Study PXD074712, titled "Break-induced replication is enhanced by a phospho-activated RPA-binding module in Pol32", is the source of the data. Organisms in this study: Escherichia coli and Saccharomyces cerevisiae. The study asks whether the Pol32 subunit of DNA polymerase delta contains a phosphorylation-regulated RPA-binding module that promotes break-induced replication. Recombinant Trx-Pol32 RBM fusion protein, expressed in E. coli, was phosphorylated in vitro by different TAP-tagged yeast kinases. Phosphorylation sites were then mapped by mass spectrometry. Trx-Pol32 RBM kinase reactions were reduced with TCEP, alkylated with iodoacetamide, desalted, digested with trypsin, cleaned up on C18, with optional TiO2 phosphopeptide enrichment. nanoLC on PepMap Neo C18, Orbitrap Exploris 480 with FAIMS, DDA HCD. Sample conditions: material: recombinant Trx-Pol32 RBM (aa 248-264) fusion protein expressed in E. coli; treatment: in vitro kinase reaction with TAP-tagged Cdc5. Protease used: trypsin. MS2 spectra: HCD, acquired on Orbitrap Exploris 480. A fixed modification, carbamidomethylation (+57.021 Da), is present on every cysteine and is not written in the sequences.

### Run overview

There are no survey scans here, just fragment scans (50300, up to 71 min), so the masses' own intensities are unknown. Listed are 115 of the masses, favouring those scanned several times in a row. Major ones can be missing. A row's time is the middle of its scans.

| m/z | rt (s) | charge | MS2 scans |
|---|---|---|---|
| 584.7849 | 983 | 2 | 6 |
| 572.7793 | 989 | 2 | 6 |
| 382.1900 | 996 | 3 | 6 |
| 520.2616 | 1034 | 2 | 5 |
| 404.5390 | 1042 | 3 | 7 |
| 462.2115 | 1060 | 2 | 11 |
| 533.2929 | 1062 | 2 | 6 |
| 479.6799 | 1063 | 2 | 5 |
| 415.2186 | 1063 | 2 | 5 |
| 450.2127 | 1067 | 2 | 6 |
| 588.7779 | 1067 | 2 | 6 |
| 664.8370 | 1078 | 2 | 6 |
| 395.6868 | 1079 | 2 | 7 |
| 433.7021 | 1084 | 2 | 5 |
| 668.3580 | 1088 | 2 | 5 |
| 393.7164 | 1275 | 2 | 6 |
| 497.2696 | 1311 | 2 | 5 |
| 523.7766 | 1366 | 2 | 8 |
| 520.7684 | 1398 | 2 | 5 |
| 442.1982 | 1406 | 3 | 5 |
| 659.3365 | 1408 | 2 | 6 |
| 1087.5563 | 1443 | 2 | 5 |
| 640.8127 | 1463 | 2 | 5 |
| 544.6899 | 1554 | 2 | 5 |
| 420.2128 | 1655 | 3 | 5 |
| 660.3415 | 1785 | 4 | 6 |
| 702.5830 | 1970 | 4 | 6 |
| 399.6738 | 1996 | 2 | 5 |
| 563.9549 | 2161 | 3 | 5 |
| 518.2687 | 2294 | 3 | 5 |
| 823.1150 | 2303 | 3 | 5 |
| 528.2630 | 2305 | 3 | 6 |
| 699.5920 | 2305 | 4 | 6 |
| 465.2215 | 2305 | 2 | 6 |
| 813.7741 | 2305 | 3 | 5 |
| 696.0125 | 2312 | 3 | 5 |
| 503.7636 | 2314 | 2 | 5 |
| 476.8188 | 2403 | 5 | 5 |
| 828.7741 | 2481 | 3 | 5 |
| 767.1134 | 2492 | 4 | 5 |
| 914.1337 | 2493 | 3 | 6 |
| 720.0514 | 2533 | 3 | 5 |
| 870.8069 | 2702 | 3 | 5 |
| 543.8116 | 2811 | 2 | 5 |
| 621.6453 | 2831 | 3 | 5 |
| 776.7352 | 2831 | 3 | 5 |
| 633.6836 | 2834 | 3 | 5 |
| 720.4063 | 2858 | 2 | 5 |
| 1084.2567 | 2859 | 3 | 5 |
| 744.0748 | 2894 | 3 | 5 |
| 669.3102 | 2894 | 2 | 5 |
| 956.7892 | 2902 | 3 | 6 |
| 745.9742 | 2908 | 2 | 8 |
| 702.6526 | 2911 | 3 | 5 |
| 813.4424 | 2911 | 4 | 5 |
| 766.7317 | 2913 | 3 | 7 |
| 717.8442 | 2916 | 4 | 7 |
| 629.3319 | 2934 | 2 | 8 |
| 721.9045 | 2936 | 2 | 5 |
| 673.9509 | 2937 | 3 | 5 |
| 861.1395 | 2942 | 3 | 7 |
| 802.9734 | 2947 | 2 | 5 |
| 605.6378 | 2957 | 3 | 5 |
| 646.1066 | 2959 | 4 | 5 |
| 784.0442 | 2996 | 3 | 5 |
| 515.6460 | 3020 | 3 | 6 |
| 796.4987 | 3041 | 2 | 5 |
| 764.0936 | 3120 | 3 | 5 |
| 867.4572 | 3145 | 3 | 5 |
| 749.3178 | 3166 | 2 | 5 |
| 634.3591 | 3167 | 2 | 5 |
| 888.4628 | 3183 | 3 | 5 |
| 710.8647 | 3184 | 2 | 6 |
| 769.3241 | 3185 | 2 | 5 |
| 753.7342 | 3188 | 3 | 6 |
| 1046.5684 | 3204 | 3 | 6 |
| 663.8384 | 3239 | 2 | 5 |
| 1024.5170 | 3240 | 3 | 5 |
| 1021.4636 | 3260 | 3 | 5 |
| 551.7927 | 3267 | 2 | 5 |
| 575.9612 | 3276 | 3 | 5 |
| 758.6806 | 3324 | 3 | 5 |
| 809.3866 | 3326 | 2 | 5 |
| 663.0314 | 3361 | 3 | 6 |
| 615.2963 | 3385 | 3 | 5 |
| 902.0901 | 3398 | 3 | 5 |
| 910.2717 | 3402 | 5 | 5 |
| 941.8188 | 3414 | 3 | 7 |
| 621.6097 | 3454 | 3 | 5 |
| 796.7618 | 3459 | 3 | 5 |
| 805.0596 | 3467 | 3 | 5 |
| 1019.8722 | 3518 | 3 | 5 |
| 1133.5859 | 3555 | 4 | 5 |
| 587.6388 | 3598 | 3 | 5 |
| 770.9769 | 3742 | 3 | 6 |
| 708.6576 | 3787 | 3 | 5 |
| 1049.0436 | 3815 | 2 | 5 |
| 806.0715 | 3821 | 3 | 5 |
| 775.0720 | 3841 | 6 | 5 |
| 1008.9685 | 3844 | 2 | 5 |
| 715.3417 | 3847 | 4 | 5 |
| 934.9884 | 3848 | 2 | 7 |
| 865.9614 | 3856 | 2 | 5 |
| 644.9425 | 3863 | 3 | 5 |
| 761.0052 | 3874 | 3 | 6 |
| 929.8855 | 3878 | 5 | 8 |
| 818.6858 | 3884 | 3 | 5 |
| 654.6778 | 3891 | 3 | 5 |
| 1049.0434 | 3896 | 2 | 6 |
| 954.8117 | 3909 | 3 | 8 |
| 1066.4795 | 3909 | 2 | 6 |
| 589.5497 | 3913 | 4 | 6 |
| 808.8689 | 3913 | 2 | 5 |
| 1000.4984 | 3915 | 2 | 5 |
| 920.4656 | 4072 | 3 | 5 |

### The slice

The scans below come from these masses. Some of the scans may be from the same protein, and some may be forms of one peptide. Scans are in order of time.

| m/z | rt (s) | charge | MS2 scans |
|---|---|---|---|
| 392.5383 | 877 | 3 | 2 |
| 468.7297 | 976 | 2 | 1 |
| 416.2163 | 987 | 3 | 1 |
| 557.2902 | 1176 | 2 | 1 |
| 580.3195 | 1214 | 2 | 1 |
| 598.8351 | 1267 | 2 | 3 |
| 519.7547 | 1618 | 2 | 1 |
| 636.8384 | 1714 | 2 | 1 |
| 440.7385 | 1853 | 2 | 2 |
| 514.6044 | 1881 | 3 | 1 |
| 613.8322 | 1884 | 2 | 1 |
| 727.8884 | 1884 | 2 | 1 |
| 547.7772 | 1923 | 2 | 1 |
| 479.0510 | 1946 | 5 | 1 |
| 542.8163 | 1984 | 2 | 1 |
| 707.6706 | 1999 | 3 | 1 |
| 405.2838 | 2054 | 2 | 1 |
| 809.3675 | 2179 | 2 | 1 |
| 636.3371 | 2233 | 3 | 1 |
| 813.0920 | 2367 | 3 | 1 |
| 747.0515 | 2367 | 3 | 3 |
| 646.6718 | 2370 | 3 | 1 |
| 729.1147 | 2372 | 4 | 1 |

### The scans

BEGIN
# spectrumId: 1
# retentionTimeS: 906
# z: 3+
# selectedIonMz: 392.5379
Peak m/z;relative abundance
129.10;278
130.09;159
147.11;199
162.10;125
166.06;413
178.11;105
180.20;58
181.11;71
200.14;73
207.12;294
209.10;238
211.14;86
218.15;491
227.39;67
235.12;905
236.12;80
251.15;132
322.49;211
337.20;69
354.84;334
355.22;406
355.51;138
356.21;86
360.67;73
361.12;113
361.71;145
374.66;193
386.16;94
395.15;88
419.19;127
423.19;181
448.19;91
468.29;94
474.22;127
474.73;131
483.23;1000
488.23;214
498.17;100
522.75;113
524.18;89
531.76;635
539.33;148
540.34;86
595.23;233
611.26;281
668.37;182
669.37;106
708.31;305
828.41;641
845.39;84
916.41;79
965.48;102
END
Interpreted peaks:
- 147.11: y1
- 218.15: y2
- 178.11: y3^2
- 468.29: y4
- 539.33: y5
- 668.37: y6
- 828.41: y7
- 483.23: y8^2
- 322.49: y8^3
- 531.76: y9^2
- 354.84: y9^3
- 211.14: b2
- 708.31: b6
- 129.10: y1-H2O
- 130.09: y1-NH3
- 474.22: y8-H2O^2
- 522.75: y9-H2O^2
- 181.11: internal HA-CO
- 207.12: internal PH-CO
- 209.10: internal HA
- 235.12: internal PH
- 251.15: internal IH
- 361.12: internal CEA
- 395.15: internal PHC
- 498.17: internal HCEA
- 595.23: internal PHCEA
Suggested sequence: IPHCEAIHAK
Probability: 99%
Lower-ranked matches: none found

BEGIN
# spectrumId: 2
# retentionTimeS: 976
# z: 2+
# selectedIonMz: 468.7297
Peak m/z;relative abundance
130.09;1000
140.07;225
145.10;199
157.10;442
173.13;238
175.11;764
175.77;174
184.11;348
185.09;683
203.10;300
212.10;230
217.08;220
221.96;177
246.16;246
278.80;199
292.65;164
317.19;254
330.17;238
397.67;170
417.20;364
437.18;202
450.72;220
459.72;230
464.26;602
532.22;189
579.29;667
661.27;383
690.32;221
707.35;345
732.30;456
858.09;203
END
Interpreted peaks:
- 246.16: y2
- 317.19: y3
- 464.26: y4
- 579.29: y5
- 707.35: y6
- 690.32: y6-NH3
- 212.10: b2-H2O
- 459.72: p-H2O^2
Suggested sequence: QTQDFAAR
Probability: 99%
Lower-ranked matches: none found

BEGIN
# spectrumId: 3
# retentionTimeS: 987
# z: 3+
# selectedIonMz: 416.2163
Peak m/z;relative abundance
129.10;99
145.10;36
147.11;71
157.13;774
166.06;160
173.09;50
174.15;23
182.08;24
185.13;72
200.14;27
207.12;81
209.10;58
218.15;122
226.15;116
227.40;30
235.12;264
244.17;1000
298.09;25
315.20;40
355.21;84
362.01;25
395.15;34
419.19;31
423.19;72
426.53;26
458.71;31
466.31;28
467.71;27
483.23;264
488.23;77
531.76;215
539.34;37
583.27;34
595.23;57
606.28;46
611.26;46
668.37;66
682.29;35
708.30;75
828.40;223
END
Relative to scan 1, the neutral mass is about 71.04 Da heavier. Recurring here: scan 1's y1, y2, y6, y7, y8^2 and y9^2.
Interpreted peaks:
- 147.11: y1
- 218.15: y2
- 355.21: y3
- 668.37: y6
- 828.40: y7
- 483.23: y8^2
- 531.76: y9^2
- 185.13: b2
- 708.30: b6
- 129.10: y1-H2O
- 157.13: a2
- 207.12: internal PH-CO
- 209.10: internal HA
- 235.12: internal PH
- 298.09: internal HC
- 395.15: internal PHC
- 595.23: internal PHCEA
Suggested sequence: AIPHCEAIHAK
Probability: 99%
Lower-ranked matches: none found

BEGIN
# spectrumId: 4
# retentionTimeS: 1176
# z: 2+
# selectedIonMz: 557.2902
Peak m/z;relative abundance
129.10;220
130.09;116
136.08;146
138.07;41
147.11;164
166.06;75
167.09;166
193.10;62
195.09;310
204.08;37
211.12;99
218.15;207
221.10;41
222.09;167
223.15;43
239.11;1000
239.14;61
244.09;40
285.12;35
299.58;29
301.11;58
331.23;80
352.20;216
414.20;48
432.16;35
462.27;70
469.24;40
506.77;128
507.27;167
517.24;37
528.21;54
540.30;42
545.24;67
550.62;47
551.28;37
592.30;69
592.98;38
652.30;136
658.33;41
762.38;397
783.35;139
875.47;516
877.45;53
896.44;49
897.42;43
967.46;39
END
Interpreted peaks:
- 147.11: y1
- 218.15: y2
- 331.23: y3
- 462.27: y4
- 762.38: y7
- 875.47: y8
- 506.77: y9^2
- 239.11: b2
- 352.20: b3
- 652.30: b6
- 783.35: b7
- 967.46: b9
- 129.10: y1-H2O
- 130.09: y1-NH3
- 221.10: b2-H2O
- 211.12: a2
- 244.09: internal NE
- 301.11: internal GNE
- 414.20: internal IGNE
- 432.16: internal GNEM
Suggested sequence: THIGNEMLAK
Probability: 99%
Lower-ranked matches: none found

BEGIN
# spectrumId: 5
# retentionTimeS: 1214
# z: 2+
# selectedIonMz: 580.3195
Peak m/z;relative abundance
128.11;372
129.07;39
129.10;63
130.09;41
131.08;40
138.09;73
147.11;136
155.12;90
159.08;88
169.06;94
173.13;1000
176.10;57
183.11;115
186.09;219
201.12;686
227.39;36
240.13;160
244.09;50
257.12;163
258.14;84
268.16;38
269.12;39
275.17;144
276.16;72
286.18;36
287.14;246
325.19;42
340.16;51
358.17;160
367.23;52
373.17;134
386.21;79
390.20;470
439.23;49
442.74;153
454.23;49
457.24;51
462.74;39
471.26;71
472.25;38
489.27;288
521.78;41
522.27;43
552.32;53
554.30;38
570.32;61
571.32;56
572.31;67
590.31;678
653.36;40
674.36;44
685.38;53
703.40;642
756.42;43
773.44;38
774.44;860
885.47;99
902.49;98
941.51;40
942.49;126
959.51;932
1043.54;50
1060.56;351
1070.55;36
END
Interpreted peaks:
- 147.11: y1
- 276.16: y2
- 390.20: y3
- 489.27: y4
- 590.31: y5
- 703.40: y6
- 774.44: y7
- 902.49: y8
- 959.51: y9
- 1060.56: y10
- 201.12: b2
- 258.14: b3
- 386.21: b4
- 457.24: b5
- 570.32: b6
- 129.10: y1-H2O
- 130.09: y1-NH3
- 373.17: y3-NH3
- 471.26: y4-H2O
- 472.25: y4-NH3
- 685.38: y6-H2O
- 756.42: y7-H2O
- 885.47: y8-NH3
- 442.74: y8-H2O^2
- 941.51: y9-H2O
- 942.49: y9-NH3
- 1043.54: y10-NH3
- 521.78: y10-H2O^2
- 522.27: y10-NH3^2
- 183.11: b2-H2O
- 240.13: b3-H2O
- 439.23: b5-H2O
- 552.32: b6-H2O
- 653.36: b7-H2O
- 173.13: a2
- 571.32: p-H2O^2
- 131.08: internal TG-CO
- 159.08: internal TG
- 186.09: internal GQ
- 244.09: internal NE
- 257.12: internal GQA
- 268.16: internal ALT-H2O
- 269.12: internal TGQ-H2O
- 286.18: internal ALT
- 287.14: internal TGQ
Suggested sequence: VTGQALTVNEK
Probability: 99%
Lower-ranked matches: none found

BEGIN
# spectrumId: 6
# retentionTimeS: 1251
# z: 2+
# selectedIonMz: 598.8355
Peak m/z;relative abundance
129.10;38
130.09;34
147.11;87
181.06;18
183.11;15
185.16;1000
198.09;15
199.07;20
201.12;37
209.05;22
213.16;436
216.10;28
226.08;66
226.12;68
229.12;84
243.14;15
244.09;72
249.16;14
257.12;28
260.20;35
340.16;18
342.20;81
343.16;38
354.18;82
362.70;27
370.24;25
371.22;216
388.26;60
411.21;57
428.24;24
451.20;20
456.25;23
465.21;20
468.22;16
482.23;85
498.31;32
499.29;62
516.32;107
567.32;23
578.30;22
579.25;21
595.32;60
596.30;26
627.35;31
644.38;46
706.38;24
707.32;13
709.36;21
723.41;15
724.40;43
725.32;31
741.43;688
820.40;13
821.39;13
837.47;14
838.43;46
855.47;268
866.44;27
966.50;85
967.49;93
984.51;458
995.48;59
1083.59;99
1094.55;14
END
Interpreted peaks:
- 147.11: y1
- 260.20: y2
- 388.26: y3
- 516.32: y4
- 644.38: y5
- 741.43: y6
- 371.22: y6^2
- 855.47: y7
- 428.24: y7^2
- 984.51: y8
- 1083.59: y9
- 213.16: b2
- 342.20: b3
- 456.25: b4
- 129.10: y1-H2O
- 130.09: y1-NH3
- 370.24: y3-H2O
- 499.29: y4-NH3
- 627.35: y5-NH3
- 724.40: y6-NH3
- 362.70: y6-NH3^2
- 966.50: y8-H2O
- 967.49: y8-NH3
- 185.16: a2
- 201.12: internal VE-CO
- 216.10: internal EN-CO
- 226.08: internal EN-H2O
- 226.12: internal PQ
- 229.12: internal VE
- 244.09: internal EN
- 257.12: internal QQ
- 340.16: internal NPQ
- 343.16: internal VEN
- 354.18: internal PQQ
- 468.22: internal NPQQ
- 482.23: internal PQQQ
- 595.32: internal PQQQL
Suggested sequence: IVENPQQQLK
Probability: 99%
Lower-ranked matches: none found

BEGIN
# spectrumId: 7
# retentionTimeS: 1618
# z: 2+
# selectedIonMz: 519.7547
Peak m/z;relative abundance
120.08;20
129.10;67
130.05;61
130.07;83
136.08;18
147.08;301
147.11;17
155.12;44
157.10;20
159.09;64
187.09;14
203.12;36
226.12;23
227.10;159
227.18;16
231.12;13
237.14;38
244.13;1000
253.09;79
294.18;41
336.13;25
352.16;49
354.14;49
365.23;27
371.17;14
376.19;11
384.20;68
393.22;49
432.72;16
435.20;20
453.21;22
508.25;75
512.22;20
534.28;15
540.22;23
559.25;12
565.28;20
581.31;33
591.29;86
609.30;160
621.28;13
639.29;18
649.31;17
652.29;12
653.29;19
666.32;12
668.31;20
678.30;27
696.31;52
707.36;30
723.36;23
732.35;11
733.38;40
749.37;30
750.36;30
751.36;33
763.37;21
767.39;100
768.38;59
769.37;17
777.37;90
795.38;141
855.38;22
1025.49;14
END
Interpreted peaks:
- 147.08: y1
- 244.13: y2
- 157.10: b2
- 393.22: b4
- 508.25: b5
- 609.30: b6
- 795.38: b7
- 130.05: y1-NH3
- 226.12: y2-H2O
- 227.10: y2-NH3
- 591.29: b6-H2O
- 777.37: b7-H2O
- 129.10: a2
- 365.23: a4
- 581.31: a6
- 767.39: a7
- 237.14: internal VH
- 253.09: internal HD
- 336.13: internal HDT-H2O
- 352.16: internal VHD
- 354.14: internal HDT
- 453.21: internal VHDT
- 540.22: internal HDTW
- 159.09: imm(W)
Suggested sequence: GVVHDTWPQ
Probability: 99%
Lower-ranked matches: none found

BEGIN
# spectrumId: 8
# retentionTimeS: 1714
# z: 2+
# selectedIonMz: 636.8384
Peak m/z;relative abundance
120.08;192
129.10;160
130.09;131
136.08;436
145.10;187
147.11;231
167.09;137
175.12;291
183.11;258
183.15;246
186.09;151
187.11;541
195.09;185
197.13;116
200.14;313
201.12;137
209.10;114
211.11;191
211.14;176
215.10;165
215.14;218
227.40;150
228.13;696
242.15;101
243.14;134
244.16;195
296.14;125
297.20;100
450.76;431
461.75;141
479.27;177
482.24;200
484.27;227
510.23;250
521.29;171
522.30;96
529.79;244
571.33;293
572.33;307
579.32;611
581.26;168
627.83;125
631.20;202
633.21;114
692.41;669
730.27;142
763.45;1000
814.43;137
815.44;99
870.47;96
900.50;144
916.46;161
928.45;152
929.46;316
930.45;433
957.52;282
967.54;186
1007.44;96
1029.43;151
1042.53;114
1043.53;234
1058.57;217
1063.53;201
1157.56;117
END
Interpreted peaks:
- 175.12: y1
- 522.30: y4
- 579.32: y5
- 692.41: y6
- 763.45: y7
- 900.50: y8
- 450.76: y8^2
- 957.52: y9
- 479.27: y9^2
- 1058.57: y10
- 529.79: y10^2
- 215.10: b2
- 510.23: b5
- 581.26: b6
- 187.11: a2
- 482.24: a5
- 627.83: p-H2O^2
- 242.15: internal AIG
- 296.14: internal TGH
- 136.08: imm(Y)
Suggested sequence: DVTGHAIGAYIR
Probability: 99%
Lower-ranked matches: none found

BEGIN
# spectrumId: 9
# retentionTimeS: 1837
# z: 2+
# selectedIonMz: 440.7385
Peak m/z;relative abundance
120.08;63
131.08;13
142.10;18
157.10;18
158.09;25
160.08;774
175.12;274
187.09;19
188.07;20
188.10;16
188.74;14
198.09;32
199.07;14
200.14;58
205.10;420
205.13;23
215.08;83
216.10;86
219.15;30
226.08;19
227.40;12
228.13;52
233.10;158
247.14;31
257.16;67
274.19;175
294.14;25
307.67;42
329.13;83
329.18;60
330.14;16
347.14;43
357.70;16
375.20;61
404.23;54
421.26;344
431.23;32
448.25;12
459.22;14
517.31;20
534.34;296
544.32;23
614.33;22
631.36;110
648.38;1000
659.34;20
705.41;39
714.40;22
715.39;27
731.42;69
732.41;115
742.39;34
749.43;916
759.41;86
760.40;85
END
Interpreted peaks:
- 175.12: y1
- 274.19: y2
- 421.26: y3
- 534.34: y4
- 648.38: y5
- 749.43: y6
- 233.10: b2
- 347.14: b3
- 158.09: y1-NH3
- 257.16: y2-NH3
- 404.23: y3-NH3
- 517.31: y4-NH3
- 631.36: y5-NH3
- 731.42: y6-H2O
- 732.41: y6-NH3
- 215.08: b2-H2O
- 329.13: b3-H2O
- 205.10: a2
- 188.10: internal TN-CO
- 198.09: internal TN-H2O
- 200.14: internal NL-CO
- 216.10: internal TN
- 219.15: internal FV-CO
- 228.13: internal NL
- 247.14: internal FV
- 329.18: internal TNL
- 375.20: internal NLF
- 120.08: imm(F)
Suggested sequence: MTNLFVR
Probability: 99%
Lower-ranked matches: none found

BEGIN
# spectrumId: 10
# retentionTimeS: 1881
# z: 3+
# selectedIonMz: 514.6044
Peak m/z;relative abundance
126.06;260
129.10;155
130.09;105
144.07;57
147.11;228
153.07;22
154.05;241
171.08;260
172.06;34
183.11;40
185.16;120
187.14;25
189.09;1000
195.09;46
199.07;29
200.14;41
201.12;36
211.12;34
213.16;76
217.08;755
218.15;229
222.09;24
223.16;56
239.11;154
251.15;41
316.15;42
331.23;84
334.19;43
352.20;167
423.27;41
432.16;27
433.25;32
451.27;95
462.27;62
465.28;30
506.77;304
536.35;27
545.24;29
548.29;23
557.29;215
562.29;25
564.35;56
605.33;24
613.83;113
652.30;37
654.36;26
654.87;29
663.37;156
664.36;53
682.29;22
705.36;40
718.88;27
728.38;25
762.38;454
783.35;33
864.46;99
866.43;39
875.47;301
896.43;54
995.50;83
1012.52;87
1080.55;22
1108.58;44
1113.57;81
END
Against scan 4, the neutral mass is about 428.23 Da heavier. Recurring here: scan 4's y1, y2, y3, y4, y7, y8 and y9^2.
Interpreted peaks:
- 147.11: y1
- 218.15: y2
- 331.23: y3
- 462.27: y4
- 705.36: y6
- 762.38: y7
- 875.47: y8
- 1012.52: y9
- 506.77: y9^2
- 1113.57: y10
- 557.29: y10^2
- 613.83: y11^2
- 663.37: y12^2
- 217.08: b2
- 129.10: y1-H2O
- 130.09: y1-NH3
- 200.14: y2-H2O
- 201.12: y2-NH3
- 995.50: y9-NH3
- 548.29: y10-H2O^2
- 654.36: y12-H2O^2
- 718.88: y13-H2O^2
- 199.07: b2-H2O
- 189.09: a2
- 185.16: internal VL-CO
- 211.12: internal TH-CO
- 213.16: internal VL
- 223.16: internal HI-CO
- 239.11: internal TH
- 251.15: internal HI
- 334.19: internal LTH-H2O
- 352.20: internal LTH
- 432.16: internal GNEM
- 451.27: internal VLTH
- 465.28: internal LTHI
- 654.87: y12-H2O^2 13C
Suggested sequence: SEVLTHIGNEMLAK
Probability: 99%
Lower-ranked matches: none found

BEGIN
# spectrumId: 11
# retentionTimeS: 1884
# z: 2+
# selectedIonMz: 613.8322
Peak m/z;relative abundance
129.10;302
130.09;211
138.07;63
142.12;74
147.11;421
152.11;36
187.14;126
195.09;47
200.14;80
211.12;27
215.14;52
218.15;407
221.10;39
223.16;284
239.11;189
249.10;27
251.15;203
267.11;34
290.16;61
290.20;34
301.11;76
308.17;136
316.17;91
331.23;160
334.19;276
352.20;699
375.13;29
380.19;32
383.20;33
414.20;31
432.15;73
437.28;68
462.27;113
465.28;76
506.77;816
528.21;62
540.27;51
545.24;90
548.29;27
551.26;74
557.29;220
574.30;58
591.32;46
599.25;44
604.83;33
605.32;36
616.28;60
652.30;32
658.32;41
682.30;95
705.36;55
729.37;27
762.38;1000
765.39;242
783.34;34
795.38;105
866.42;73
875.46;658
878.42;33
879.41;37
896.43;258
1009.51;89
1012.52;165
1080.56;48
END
Compared with scan 4, the neutral mass is about 113.08 Da heavier. Shared peaks include scan 4's y1, y2, y3, y4, y7, y8 and y9^2. Shifted by that mass: scan 4's b2 to 352.20 (b3 here), b3 to 465.28 (b4 here), b6 to 765.39 (b7 here), b7 to 896.43 (b8 here), b9 to 1080.56 (b10 here).
Interpreted peaks:
- 147.11: y1
- 218.15: y2
- 331.23: y3
- 462.27: y4
- 591.32: y5
- 705.36: y6
- 762.38: y7
- 875.46: y8
- 1012.52: y9
- 506.77: y9^2
- 557.29: y10^2
- 215.14: b2
- 352.20: b3
- 465.28: b4
- 765.39: b7
- 383.20: b7^2
- 896.43: b8
- 1009.51: b9
- 1080.56: b10
- 129.10: y1-H2O
- 130.09: y1-NH3
- 200.14: y2-H2O
- 548.29: y10-H2O^2
- 334.19: b3-H2O
- 878.42: b8-H2O
- 187.14: a2
- 437.28: a4
- 604.83: p-H2O^2
- 211.12: internal TH-CO
- 221.10: internal TH-H2O
- 223.16: internal HI-CO
- 239.11: internal TH
- 251.15: internal HI
- 301.11: internal GNE
- 308.17: internal HIG
- 375.13: internal NEM
- 414.20: internal IGNE
- 432.15: internal GNEM
- 605.32: p-H2O^2 13C
Suggested sequence: LTHIGNEMLAK
Probability: 99%
Lower-ranked matches: none found

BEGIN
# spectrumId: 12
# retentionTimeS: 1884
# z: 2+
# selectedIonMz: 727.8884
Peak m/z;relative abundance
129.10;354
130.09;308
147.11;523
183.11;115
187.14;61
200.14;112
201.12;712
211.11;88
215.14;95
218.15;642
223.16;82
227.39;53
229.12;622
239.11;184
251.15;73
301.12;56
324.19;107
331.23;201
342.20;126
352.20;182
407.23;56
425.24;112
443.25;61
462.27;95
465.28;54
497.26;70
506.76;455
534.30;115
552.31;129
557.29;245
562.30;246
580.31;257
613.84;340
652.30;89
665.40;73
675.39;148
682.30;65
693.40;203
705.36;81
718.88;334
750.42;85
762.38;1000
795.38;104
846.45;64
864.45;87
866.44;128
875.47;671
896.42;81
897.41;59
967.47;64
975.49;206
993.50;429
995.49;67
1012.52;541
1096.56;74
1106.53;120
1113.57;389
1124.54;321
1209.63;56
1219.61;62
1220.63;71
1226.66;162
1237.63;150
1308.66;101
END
Against scan 10, this peptide measures about 87.03 Da lighter. Shared peaks include that scan's y6, y7, y8, y9, y9^2, y10, y10^2 and y11^2.
Interpreted peaks:
- 147.11: y1
- 218.15: y2
- 331.23: y3
- 462.27: y4
- 705.36: y6
- 762.38: y7
- 875.47: y8
- 1012.52: y9
- 506.76: y9^2
- 1113.57: y10
- 557.29: y10^2
- 1226.66: y11
- 613.84: y11^2
- 229.12: b2
- 342.20: b3
- 443.25: b4
- 580.31: b5
- 693.40: b6
- 750.42: b7
- 864.45: b8
- 993.50: b9
- 497.26: b9^2
- 1124.54: b10
- 1237.63: b11
- 1308.66: b12
- 129.10: y1-H2O
- 130.09: y1-NH3
- 200.14: y2-H2O
- 995.49: y9-NH3
- 1209.63: y11-NH3
- 211.11: b2-H2O
- 324.19: b3-H2O
- 425.24: b4-H2O
- 562.30: b5-H2O
- 675.39: b6-H2O
- 846.45: b8-H2O
- 975.49: b9-H2O
- 1106.53: b10-H2O
- 1219.61: b11-H2O
- 201.12: a2
- 552.31: a5
- 665.40: a6
- 718.88: p-H2O^2
- 187.14: internal LT-CO
- 215.14: internal LT
- 223.16: internal HI-CO
- 239.11: internal TH
- 251.15: internal HI
- 301.12: internal GNE
- 352.20: internal LTH
- 465.28: internal LTHI
Suggested sequence: EVLTHIGNEMLAK
Probability: 99%
Lower-ranked matches: none found

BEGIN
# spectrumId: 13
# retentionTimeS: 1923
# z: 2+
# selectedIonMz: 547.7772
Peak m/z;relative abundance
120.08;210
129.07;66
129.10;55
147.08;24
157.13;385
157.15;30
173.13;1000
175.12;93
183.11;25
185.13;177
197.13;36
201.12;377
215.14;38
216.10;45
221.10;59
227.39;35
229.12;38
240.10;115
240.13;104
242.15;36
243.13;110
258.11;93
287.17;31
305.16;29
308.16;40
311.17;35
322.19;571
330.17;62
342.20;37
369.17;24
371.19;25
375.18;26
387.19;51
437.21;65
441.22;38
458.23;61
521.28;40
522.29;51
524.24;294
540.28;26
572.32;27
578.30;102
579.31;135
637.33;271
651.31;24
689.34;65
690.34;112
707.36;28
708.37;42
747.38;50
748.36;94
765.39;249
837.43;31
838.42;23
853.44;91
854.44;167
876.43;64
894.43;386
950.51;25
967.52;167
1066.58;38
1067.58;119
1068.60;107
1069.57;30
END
Interpreted peaks:
- 175.12: y1
- 322.19: y2
- 437.21: y3
- 524.24: y4
- 637.33: y5
- 765.39: y6
- 894.43: y7
- 201.12: b2
- 458.23: b4
- 305.16: y2-NH3
- 747.38: y6-H2O
- 748.36: y6-NH3
- 876.43: y7-H2O
- 183.11: b2-H2O
- 173.13: a2
- 215.14: internal LE-CO
- 243.13: internal LE
- 258.11: internal EQ
- 120.08: imm(F)
Suggested sequence: SLEQISDFR
Probability: 99%
Lower-ranked matches: none found

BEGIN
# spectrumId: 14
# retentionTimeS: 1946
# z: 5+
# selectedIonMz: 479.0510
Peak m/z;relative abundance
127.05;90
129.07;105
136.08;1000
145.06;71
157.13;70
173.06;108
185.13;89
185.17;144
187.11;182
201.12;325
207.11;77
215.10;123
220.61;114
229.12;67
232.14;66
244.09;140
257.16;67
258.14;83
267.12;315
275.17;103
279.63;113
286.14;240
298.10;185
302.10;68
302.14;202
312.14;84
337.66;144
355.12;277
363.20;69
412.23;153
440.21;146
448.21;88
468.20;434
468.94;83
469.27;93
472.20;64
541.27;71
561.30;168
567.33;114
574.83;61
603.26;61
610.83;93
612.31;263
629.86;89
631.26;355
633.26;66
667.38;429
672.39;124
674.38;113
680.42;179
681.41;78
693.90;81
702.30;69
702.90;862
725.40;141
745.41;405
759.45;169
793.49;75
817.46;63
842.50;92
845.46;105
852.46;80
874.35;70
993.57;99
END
Interpreted peaks:
- 275.17: y2
- 412.23: y3
- 541.27: y4
- 612.31: y5
- 725.40: y6
- 363.20: y6^2
- 610.83: y10^2
- 667.38: y11^2
- 702.90: y12^2
- 468.94: y12^3
- 759.45: y13^2
- 845.46: y15^2
- 298.10: b2
- 355.12: b3
- 468.20: b4
- 631.26: b5
- 702.30: b6
- 874.35: b8
- 257.16: y2-H2O
- 258.14: y2-NH3
- 693.90: y12-H2O^2
- 440.21: a4
- 129.07: internal AG
- 145.06: internal GD-CO
- 157.13: internal IA-CO
- 173.06: internal GD
- 185.13: internal IA
- 201.12: internal DI-CO
- 229.12: internal DI
- 244.09: internal AGD
- 286.14: internal GDI
- 136.08: imm(Y)
- 469.27: y12^3 13C
Suggested sequence: CHGLYAGDIALRPEILAEHQK
Probability: 99%
Lower-ranked matches: none found

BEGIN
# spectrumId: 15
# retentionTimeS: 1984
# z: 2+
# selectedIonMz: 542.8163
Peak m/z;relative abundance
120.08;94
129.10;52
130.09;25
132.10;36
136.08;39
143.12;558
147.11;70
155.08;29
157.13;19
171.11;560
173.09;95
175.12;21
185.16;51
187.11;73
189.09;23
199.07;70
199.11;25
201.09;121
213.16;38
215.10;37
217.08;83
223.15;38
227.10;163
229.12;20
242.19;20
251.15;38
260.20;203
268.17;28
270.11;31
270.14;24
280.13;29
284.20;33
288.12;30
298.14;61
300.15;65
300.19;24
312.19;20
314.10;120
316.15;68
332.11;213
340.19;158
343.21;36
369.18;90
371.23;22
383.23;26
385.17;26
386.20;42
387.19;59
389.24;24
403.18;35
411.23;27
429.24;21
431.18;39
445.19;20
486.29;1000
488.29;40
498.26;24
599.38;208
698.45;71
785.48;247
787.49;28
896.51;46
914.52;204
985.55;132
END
Interpreted peaks:
- 147.11: y1
- 260.20: y2
- 389.24: y3
- 486.29: y4
- 599.38: y5
- 300.19: y5^2
- 698.45: y6
- 785.48: y7
- 914.52: y8
- 985.55: y9
- 171.11: b2
- 300.15: b3
- 387.19: b4
- 129.10: y1-H2O
- 130.09: y1-NH3
- 242.19: y2-H2O
- 371.23: y3-H2O
- 896.51: y8-H2O
- 369.18: b4-H2O
- 143.12: a2
- 173.09: internal AE-CO
- 185.16: internal VI-CO
- 187.11: internal SV
- 189.09: internal ES-CO
- 199.07: internal ES-H2O
- 199.11: internal PE-CO
- 201.09: internal AE
- 213.16: internal VI
- 217.08: internal ES
- 227.10: internal PE
- 270.11: internal AES-H2O
- 288.12: internal AES
- 298.14: internal ESV-H2O
- 316.15: internal ESV
- 340.19: internal IPE
- 429.24: internal ESVI
Suggested sequence: VAESVIPEIK
Probability: 99%
Lower-ranked matches: none found

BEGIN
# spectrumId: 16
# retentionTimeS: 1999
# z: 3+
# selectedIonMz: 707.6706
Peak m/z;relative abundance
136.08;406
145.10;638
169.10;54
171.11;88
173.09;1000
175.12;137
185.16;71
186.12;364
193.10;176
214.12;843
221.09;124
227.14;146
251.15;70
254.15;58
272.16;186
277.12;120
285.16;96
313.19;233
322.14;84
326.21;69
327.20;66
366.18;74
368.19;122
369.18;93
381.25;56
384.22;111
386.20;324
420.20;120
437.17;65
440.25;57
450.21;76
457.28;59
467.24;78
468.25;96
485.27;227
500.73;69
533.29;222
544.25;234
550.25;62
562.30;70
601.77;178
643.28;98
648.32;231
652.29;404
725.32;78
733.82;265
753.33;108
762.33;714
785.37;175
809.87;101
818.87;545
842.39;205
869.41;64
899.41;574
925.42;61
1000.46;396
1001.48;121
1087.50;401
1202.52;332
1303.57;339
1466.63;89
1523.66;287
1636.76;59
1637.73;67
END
Interpreted peaks:
- 175.12: y1
- 420.20: y3
- 533.29: y4
- 648.32: y5
- 785.37: y6
- 842.39: y7
- 899.41: y8
- 450.21: y8^2
- 1000.46: y9
- 500.73: y9^2
- 1087.50: y10
- 544.25: y10^2
- 1202.52: y11
- 601.77: y11^2
- 1303.57: y12
- 652.29: y12^2
- 1466.63: y13
- 733.82: y13^2
- 1523.66: y14
- 762.33: y14^2
- 1636.76: y15
- 818.87: y15^2
- 925.42: y17^2
- 173.09: b2
- 272.16: b3
- 386.20: b4
- 485.27: b5
- 643.28: y12-H2O^2
- 725.32: y13-NH3^2
- 753.33: y14-H2O^2
- 809.87: y15-H2O^2
- 1001.48: y19-H2O^2
- 254.15: b3-H2O
- 368.19: b4-H2O
- 369.18: b4-NH3
- 468.25: b5-NH3
- 145.10: a2
- 457.28: a5
- 171.11: internal AV
- 186.12: internal VN-CO
- 193.10: internal GY-CO
- 214.12: internal VN
- 221.09: internal GY
- 285.16: internal AVN
- 313.19: internal VNV
- 322.14: internal GYT
- 327.20: internal NVI
- 366.18: internal HDL
- 384.22: internal AVNV
- 437.17: internal GYTD
- 136.08: imm(Y)
Suggested sequence: TAVNVIGYTDSTGGHDLNMR
Probability: 99%
Lower-ranked matches: none found

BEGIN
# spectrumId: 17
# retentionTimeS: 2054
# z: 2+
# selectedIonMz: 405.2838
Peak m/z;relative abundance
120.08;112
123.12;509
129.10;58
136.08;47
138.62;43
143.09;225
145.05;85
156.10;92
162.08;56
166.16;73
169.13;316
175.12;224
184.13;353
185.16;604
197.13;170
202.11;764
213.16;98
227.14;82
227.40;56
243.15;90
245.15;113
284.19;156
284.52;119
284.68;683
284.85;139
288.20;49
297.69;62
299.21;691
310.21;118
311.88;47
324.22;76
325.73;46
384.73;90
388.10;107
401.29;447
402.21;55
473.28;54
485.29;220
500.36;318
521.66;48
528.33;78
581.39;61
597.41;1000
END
Interpreted peaks:
- 175.12: y1
- 288.20: y2
- 401.29: y3
- 500.36: y4
- 597.41: y5
- 299.21: y5^2
- 213.16: b2
- 310.21: b3
- 185.16: a2
- 169.13: internal PV-CO
- 197.13: internal PV
Suggested sequence: VLPVIIR
Probability: 95%
Lower-ranked matches: none found

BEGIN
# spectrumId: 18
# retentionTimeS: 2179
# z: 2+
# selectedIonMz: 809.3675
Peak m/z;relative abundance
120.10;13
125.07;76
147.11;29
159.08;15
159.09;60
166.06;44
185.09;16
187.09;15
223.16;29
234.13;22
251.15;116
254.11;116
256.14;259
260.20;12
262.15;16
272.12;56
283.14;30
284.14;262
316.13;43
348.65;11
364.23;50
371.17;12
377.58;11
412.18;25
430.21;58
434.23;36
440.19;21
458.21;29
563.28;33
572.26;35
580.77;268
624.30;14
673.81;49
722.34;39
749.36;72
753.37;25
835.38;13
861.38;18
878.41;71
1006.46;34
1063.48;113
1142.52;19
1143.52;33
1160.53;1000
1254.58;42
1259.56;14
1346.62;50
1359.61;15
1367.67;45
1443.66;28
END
Interpreted peaks:
- 262.15: y2
- 434.23: y4
- 563.28: y5
- 749.36: y6
- 878.41: y7
- 1006.46: y8
- 1063.48: y9
- 1160.53: y10
- 580.77: y10^2
- 1346.62: y11
- 673.81: y11^2
- 1443.66: y12
- 722.34: y12^2
- 272.12: b3
- 458.21: b4
- 861.38: y7-NH3
- 1142.52: y10-H2O
- 1143.52: y10-NH3
- 572.26: y10-NH3^2
- 254.11: b3-H2O
- 440.19: b4-H2O
- 430.21: a4
- 159.08: internal AS
- 185.09: internal SP
- 256.14: internal PW-CO
- 283.14: internal PGQ
- 284.14: internal PW
- 316.13: internal EW
- 371.17: internal SPW
- 412.18: internal PGQE
- 159.09: imm(W)
Suggested sequence: SSPWPGQEWETASR
Probability: 99%
Lower-ranked matches: none found

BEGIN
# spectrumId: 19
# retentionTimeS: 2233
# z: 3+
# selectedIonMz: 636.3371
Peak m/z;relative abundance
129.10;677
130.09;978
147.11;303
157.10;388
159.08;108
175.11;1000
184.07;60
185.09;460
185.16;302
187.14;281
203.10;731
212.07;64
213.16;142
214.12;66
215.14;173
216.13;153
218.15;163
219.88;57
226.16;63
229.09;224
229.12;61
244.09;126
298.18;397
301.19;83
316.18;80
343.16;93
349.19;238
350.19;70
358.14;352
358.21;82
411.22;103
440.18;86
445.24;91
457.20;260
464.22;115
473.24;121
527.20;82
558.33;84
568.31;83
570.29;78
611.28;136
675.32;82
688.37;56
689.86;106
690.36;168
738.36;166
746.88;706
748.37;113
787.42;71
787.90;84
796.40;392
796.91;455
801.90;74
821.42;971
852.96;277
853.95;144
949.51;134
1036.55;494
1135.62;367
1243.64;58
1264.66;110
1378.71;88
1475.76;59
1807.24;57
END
Interpreted peaks:
- 147.11: y1
- 218.15: y2
- 349.19: y3
- 464.22: y4
- 611.28: y5
- 821.42: y7
- 411.22: y7^2
- 949.51: y8
- 1036.55: y9
- 1135.62: y10
- 568.31: y10^2
- 1264.66: y11
- 1378.71: y12
- 689.86: y12^2
- 746.88: y13^2
- 796.40: y14^2
- 852.96: y15^2
- 203.10: b2
- 316.18: b3
- 129.10: y1-H2O
- 130.09: y1-NH3
- 738.36: y13-NH3^2
- 787.42: y14-H2O^2
- 787.90: y14-NH3^2
- 185.09: b2-H2O
- 298.18: b3-H2O
- 175.11: a2
- 185.16: internal LV-CO
- 187.14: internal TL-CO
- 213.16: internal LV
- 214.12: internal VN
- 215.14: internal TL
- 216.13: internal SK
- 226.16: internal KP
- 229.09: internal NN
- 229.12: internal EV
- 244.09: internal NE
- 343.16: internal NEV
- 358.14: internal NNE
- 358.21: internal PLF
- 457.20: internal VNNE
- 473.24: internal PLFD
- 690.36: y12^2 13C
- 796.91: y14^2 13C
Suggested sequence: TTLVNNEVSKPLFDMAK
Probability: 99%
Lower-ranked matches: none found

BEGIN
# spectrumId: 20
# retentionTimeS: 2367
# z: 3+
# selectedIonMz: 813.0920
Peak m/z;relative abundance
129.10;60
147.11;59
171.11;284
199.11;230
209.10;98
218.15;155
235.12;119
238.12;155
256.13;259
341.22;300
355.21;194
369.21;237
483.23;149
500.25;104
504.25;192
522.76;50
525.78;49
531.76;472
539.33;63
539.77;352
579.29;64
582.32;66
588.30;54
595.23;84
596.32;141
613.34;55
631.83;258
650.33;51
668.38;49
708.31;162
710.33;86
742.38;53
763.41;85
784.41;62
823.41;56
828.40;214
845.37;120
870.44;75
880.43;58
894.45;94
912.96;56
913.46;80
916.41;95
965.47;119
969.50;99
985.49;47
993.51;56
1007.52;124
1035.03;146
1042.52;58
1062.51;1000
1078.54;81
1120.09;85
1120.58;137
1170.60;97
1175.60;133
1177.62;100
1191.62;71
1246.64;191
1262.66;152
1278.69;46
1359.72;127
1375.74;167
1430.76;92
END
Against scan 3, the neutral mass is about 1190.63 Da heavier. The peaks in common include that scan's y1, y2, y3, y6, y7, y8^2 and y9^2. Moved by the same mass: scan 3's b2 to 1375.74 (b13 here).
Interpreted peaks:
- 147.11: y1
- 218.15: y2
- 355.21: y3
- 539.33: y5
- 668.38: y6
- 828.40: y7
- 965.47: y8
- 483.23: y8^2
- 1062.51: y9
- 531.76: y9^2
- 1175.60: y10
- 588.30: y10^2
- 1246.64: y11
- 1359.72: y12
- 1430.76: y13
- 784.41: y14^2
- 912.96: y16^2
- 969.50: y17^2
- 1035.03: y18^2
- 1170.60: y21^2
- 199.11: b2
- 256.13: b3
- 369.21: b4
- 500.25: b5
- 613.34: b6
- 742.38: b7
- 870.44: b8
- 504.25: b9^2
- 1078.54: b10
- 539.77: b10^2
- 1191.62: b11
- 596.32: b11^2
- 1262.66: b12
- 631.83: b12^2
- 1375.74: b13
- 985.49: b18^2
- 129.10: y1-H2O
- 522.76: y9-H2O^2
- 238.12: b3-H2O
- 171.11: a2
- 341.22: a4
- 209.10: internal HA
- 235.12: internal PH
- 595.23: internal PHCEA
- 708.31: internal PHCEAI
- 913.46: y16^2 13C
Suggested sequence: PTGIMLEQHAIAIPHCEAIHAK
Probability: 90%
Lower-ranked matches: none found

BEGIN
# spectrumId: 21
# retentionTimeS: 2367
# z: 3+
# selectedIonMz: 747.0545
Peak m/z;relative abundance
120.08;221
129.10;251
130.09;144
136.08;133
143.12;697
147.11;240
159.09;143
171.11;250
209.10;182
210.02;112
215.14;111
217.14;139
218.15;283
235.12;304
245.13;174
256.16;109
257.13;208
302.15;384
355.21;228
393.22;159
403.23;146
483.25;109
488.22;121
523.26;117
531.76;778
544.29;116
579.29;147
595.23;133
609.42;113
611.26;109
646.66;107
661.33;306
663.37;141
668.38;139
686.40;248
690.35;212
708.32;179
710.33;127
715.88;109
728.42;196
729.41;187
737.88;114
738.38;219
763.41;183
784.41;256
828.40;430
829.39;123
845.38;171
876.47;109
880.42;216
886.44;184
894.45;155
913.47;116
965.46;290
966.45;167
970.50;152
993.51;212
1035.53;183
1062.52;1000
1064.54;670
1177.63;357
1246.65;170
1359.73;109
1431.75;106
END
Against scan 20, the neutral mass is about 198.11 Da lighter. Recurring here: scan 20's y6, y7, y8, y9, y9^2, y11, y12 and y14^2. Moved by the same mass, divided by the ion's charge: that scan's b10 to 880.42 (b8 here), b11 to 993.51 (b9 here), b12 to 1064.54 (b10 here), b13 to 1177.63 (b11 here), b18^2 to 886.44 (b16^2 here).
Interpreted peaks:
- 147.11: y1
- 218.15: y2
- 355.21: y3
- 668.38: y6
- 828.40: y7
- 965.46: y8
- 1062.52: y9
- 531.76: y9^2
- 1246.65: y11
- 1359.73: y12
- 715.88: y13^2
- 784.41: y14^2
- 690.35: y18^3
- 171.11: b2
- 302.15: b3
- 544.29: b5
- 880.42: b8
- 993.51: b9
- 1064.54: b10
- 1177.63: b11
- 886.44: b16^2
- 129.10: y1-H2O
- 130.09: y1-NH3
- 579.29: y10-H2O^2
- 143.12: a2
- 209.10: internal HA
- 217.14: internal IM-CO
- 235.12: internal PH
- 245.13: internal IM
- 393.22: internal HAIA
- 595.23: internal PHCEA
- 708.32: internal PHCEAI
Suggested sequence: GIMLEQHAIAIPHCEAIHAK
Probability: 99%
Lower-ranked matches: none found

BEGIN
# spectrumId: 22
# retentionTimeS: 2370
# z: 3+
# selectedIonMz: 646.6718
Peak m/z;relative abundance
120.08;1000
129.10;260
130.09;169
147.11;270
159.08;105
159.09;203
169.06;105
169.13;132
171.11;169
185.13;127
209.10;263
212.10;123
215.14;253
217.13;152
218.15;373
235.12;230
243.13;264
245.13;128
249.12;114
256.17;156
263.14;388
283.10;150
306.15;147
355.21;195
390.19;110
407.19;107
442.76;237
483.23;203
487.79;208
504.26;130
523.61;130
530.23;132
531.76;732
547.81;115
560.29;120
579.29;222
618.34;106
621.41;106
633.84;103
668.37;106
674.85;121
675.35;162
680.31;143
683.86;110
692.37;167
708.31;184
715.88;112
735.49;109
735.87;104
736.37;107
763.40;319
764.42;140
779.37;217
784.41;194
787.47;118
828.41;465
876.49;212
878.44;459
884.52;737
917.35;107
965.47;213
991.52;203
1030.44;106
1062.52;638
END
Relative to scan 21, this peptide measures about 301.15 Da lighter. The peaks in common include scan 21's y3, y6, y7, y8, y9, y9^2, y13^2 and y14^2. Moved by the same mass, divided by the ion's charge: that scan's b5 to 243.13 (b2 here), b9 to 692.37 (b6 here), b10 to 763.40 (b7 here), b11 to 876.49 (b8 here), b16^2 to 735.87 (b13^2 here).
Interpreted peaks:
- 147.11: y1
- 218.15: y2
- 355.21: y3
- 668.37: y6
- 828.41: y7
- 965.47: y8
- 483.23: y8^2
- 1062.52: y9
- 531.76: y9^2
- 715.88: y13^2
- 784.41: y14^2
- 243.13: b2
- 579.29: b5
- 692.37: b6
- 763.40: b7
- 876.49: b8
- 735.87: b13^2
- 129.10: y1-H2O
- 130.09: y1-NH3
- 675.35: b6-NH3
- 215.14: a2
- 256.17: internal AIA
- 708.31: internal PHCEAI
- 736.37: b13^2 13C
Suggested sequence: LEQHAIAIPHCEAIHAK
Probability: 99%
Lower-ranked matches: none found

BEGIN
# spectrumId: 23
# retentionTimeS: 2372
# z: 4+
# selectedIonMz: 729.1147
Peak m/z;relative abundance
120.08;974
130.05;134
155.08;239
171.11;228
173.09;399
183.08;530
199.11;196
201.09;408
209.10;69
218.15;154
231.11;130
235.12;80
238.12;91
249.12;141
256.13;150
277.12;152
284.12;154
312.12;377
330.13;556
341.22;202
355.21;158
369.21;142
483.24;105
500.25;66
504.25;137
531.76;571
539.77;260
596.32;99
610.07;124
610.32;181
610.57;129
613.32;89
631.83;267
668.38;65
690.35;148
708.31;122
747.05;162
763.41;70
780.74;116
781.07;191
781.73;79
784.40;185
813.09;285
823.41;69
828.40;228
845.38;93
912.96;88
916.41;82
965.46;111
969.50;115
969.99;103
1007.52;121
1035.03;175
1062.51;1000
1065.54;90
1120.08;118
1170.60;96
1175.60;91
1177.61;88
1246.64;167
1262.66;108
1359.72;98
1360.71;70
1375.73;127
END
Relative to scan 20, this peptide measures about 476.18 Da heavier. The peaks in common include scan 20's y9^2, y10, y11, y12, y16^2, y17^2, y18^2 and y21^2.
Interpreted peaks:
- 218.15: y2
- 355.21: y3
- 668.38: y6
- 828.40: y7
- 965.46: y8
- 483.24: y8^2
- 1062.51: y9
- 531.76: y9^2
- 1175.60: y10
- 1246.64: y11
- 1359.72: y12
- 912.96: y16^2
- 969.50: y17^2
- 1035.03: y18^2
- 690.35: y18^3
- 1120.08: y20^2
- 747.05: y20^3
- 1170.60: y21^2
- 780.74: y21^3
- 813.09: y22^3
- 201.09: b2
- 330.13: b3
- 183.08: b2-H2O
- 312.12: b3-H2O
- 173.09: a2
- 171.11: internal GI
- 199.11: internal PT
- 209.10: internal HA
- 235.12: internal PH
- 238.12: internal PTG-H2O
- 249.12: internal EF-CO
- 256.13: internal PTG
- 277.12: internal EF
- 369.21: internal PTGI
- 500.25: internal PTGIM
- 708.31: internal PHCEAI
- 120.08: imm(F)
- 781.07: y21^3 13C
Suggested sequence: EAEFPTGIMLEQHAIAIPHCEAIHAK
Probability: 99%
Lower-ranked matches: none found

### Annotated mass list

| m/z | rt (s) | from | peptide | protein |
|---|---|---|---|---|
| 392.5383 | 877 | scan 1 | IPHCEAIHAK | gatA |
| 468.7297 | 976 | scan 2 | QTQDFAAR | hscA |
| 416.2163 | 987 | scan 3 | AIPHCEAIHAK | gatA |
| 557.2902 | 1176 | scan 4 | THIGNEMLAK | gatA |
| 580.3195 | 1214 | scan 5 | VTGQALTVNEK | sdhA |
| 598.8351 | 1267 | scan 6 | IVENPQQQLK | gatA |
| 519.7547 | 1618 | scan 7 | GVVHDTWPQ | gatA |
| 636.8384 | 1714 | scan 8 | DVTGHAIGAYIR | rob |
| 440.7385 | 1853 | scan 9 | MTNLFVR | gatA |
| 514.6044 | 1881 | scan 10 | SEVLTHIGNEMLAK | gatA |
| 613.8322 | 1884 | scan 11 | LTHIGNEMLAK | gatA |
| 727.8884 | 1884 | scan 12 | EVLTHIGNEMLAK | gatA |
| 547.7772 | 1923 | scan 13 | SLEQISDFR | rob |
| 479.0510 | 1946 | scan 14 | CHGLYAGDIALRPEILAEHQK | FBA1 |
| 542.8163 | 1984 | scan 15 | VAESVIPEIK | gatD |
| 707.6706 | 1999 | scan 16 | TAVNVIGYTDSTGGHDLNMR | yiaD |
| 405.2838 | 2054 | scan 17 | VLPVIIR | nupC |
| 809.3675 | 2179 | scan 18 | SSPWPGQEWETASR | gatD |
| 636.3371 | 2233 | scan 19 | TTLVNNEVSKPLFDMAK | ydgA |
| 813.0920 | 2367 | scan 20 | PTGIMLEQHAIAIPHCEAIHAK | gatA |
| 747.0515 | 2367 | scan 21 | GIMLEQHAIAIPHCEAIHAK | gatA |
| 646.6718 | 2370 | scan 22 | LEQHAIAIPHCEAIHAK | gatA |
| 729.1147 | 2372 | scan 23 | EAEFPTGIMLEQHAIAIPHCEAIHAK | gatA |

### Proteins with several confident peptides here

- Scans 1, 3, 4, 6, 7, 9, 10, 11, 12, 20, 21, 22 and 23: 13 peptides of PTS system galactitol-specific EIIA component (gatA, P69814). These scans cover residues 1-7, 16-38, 44-69 and 102-111 of its 150 residues.
- Scans 8 and 13: 2 peptides of Right origin-binding protein (rob, P0ACI1). These scans cover residues 44-55 and 148-156 of its 289 residues.
- Scans 15 and 18: 2 peptides of Galactitol 1-phosphate 5-dehydrogenase (gatD, P0A9S4). These scans cover residues 14-23 and 291-304 of its 346 residues.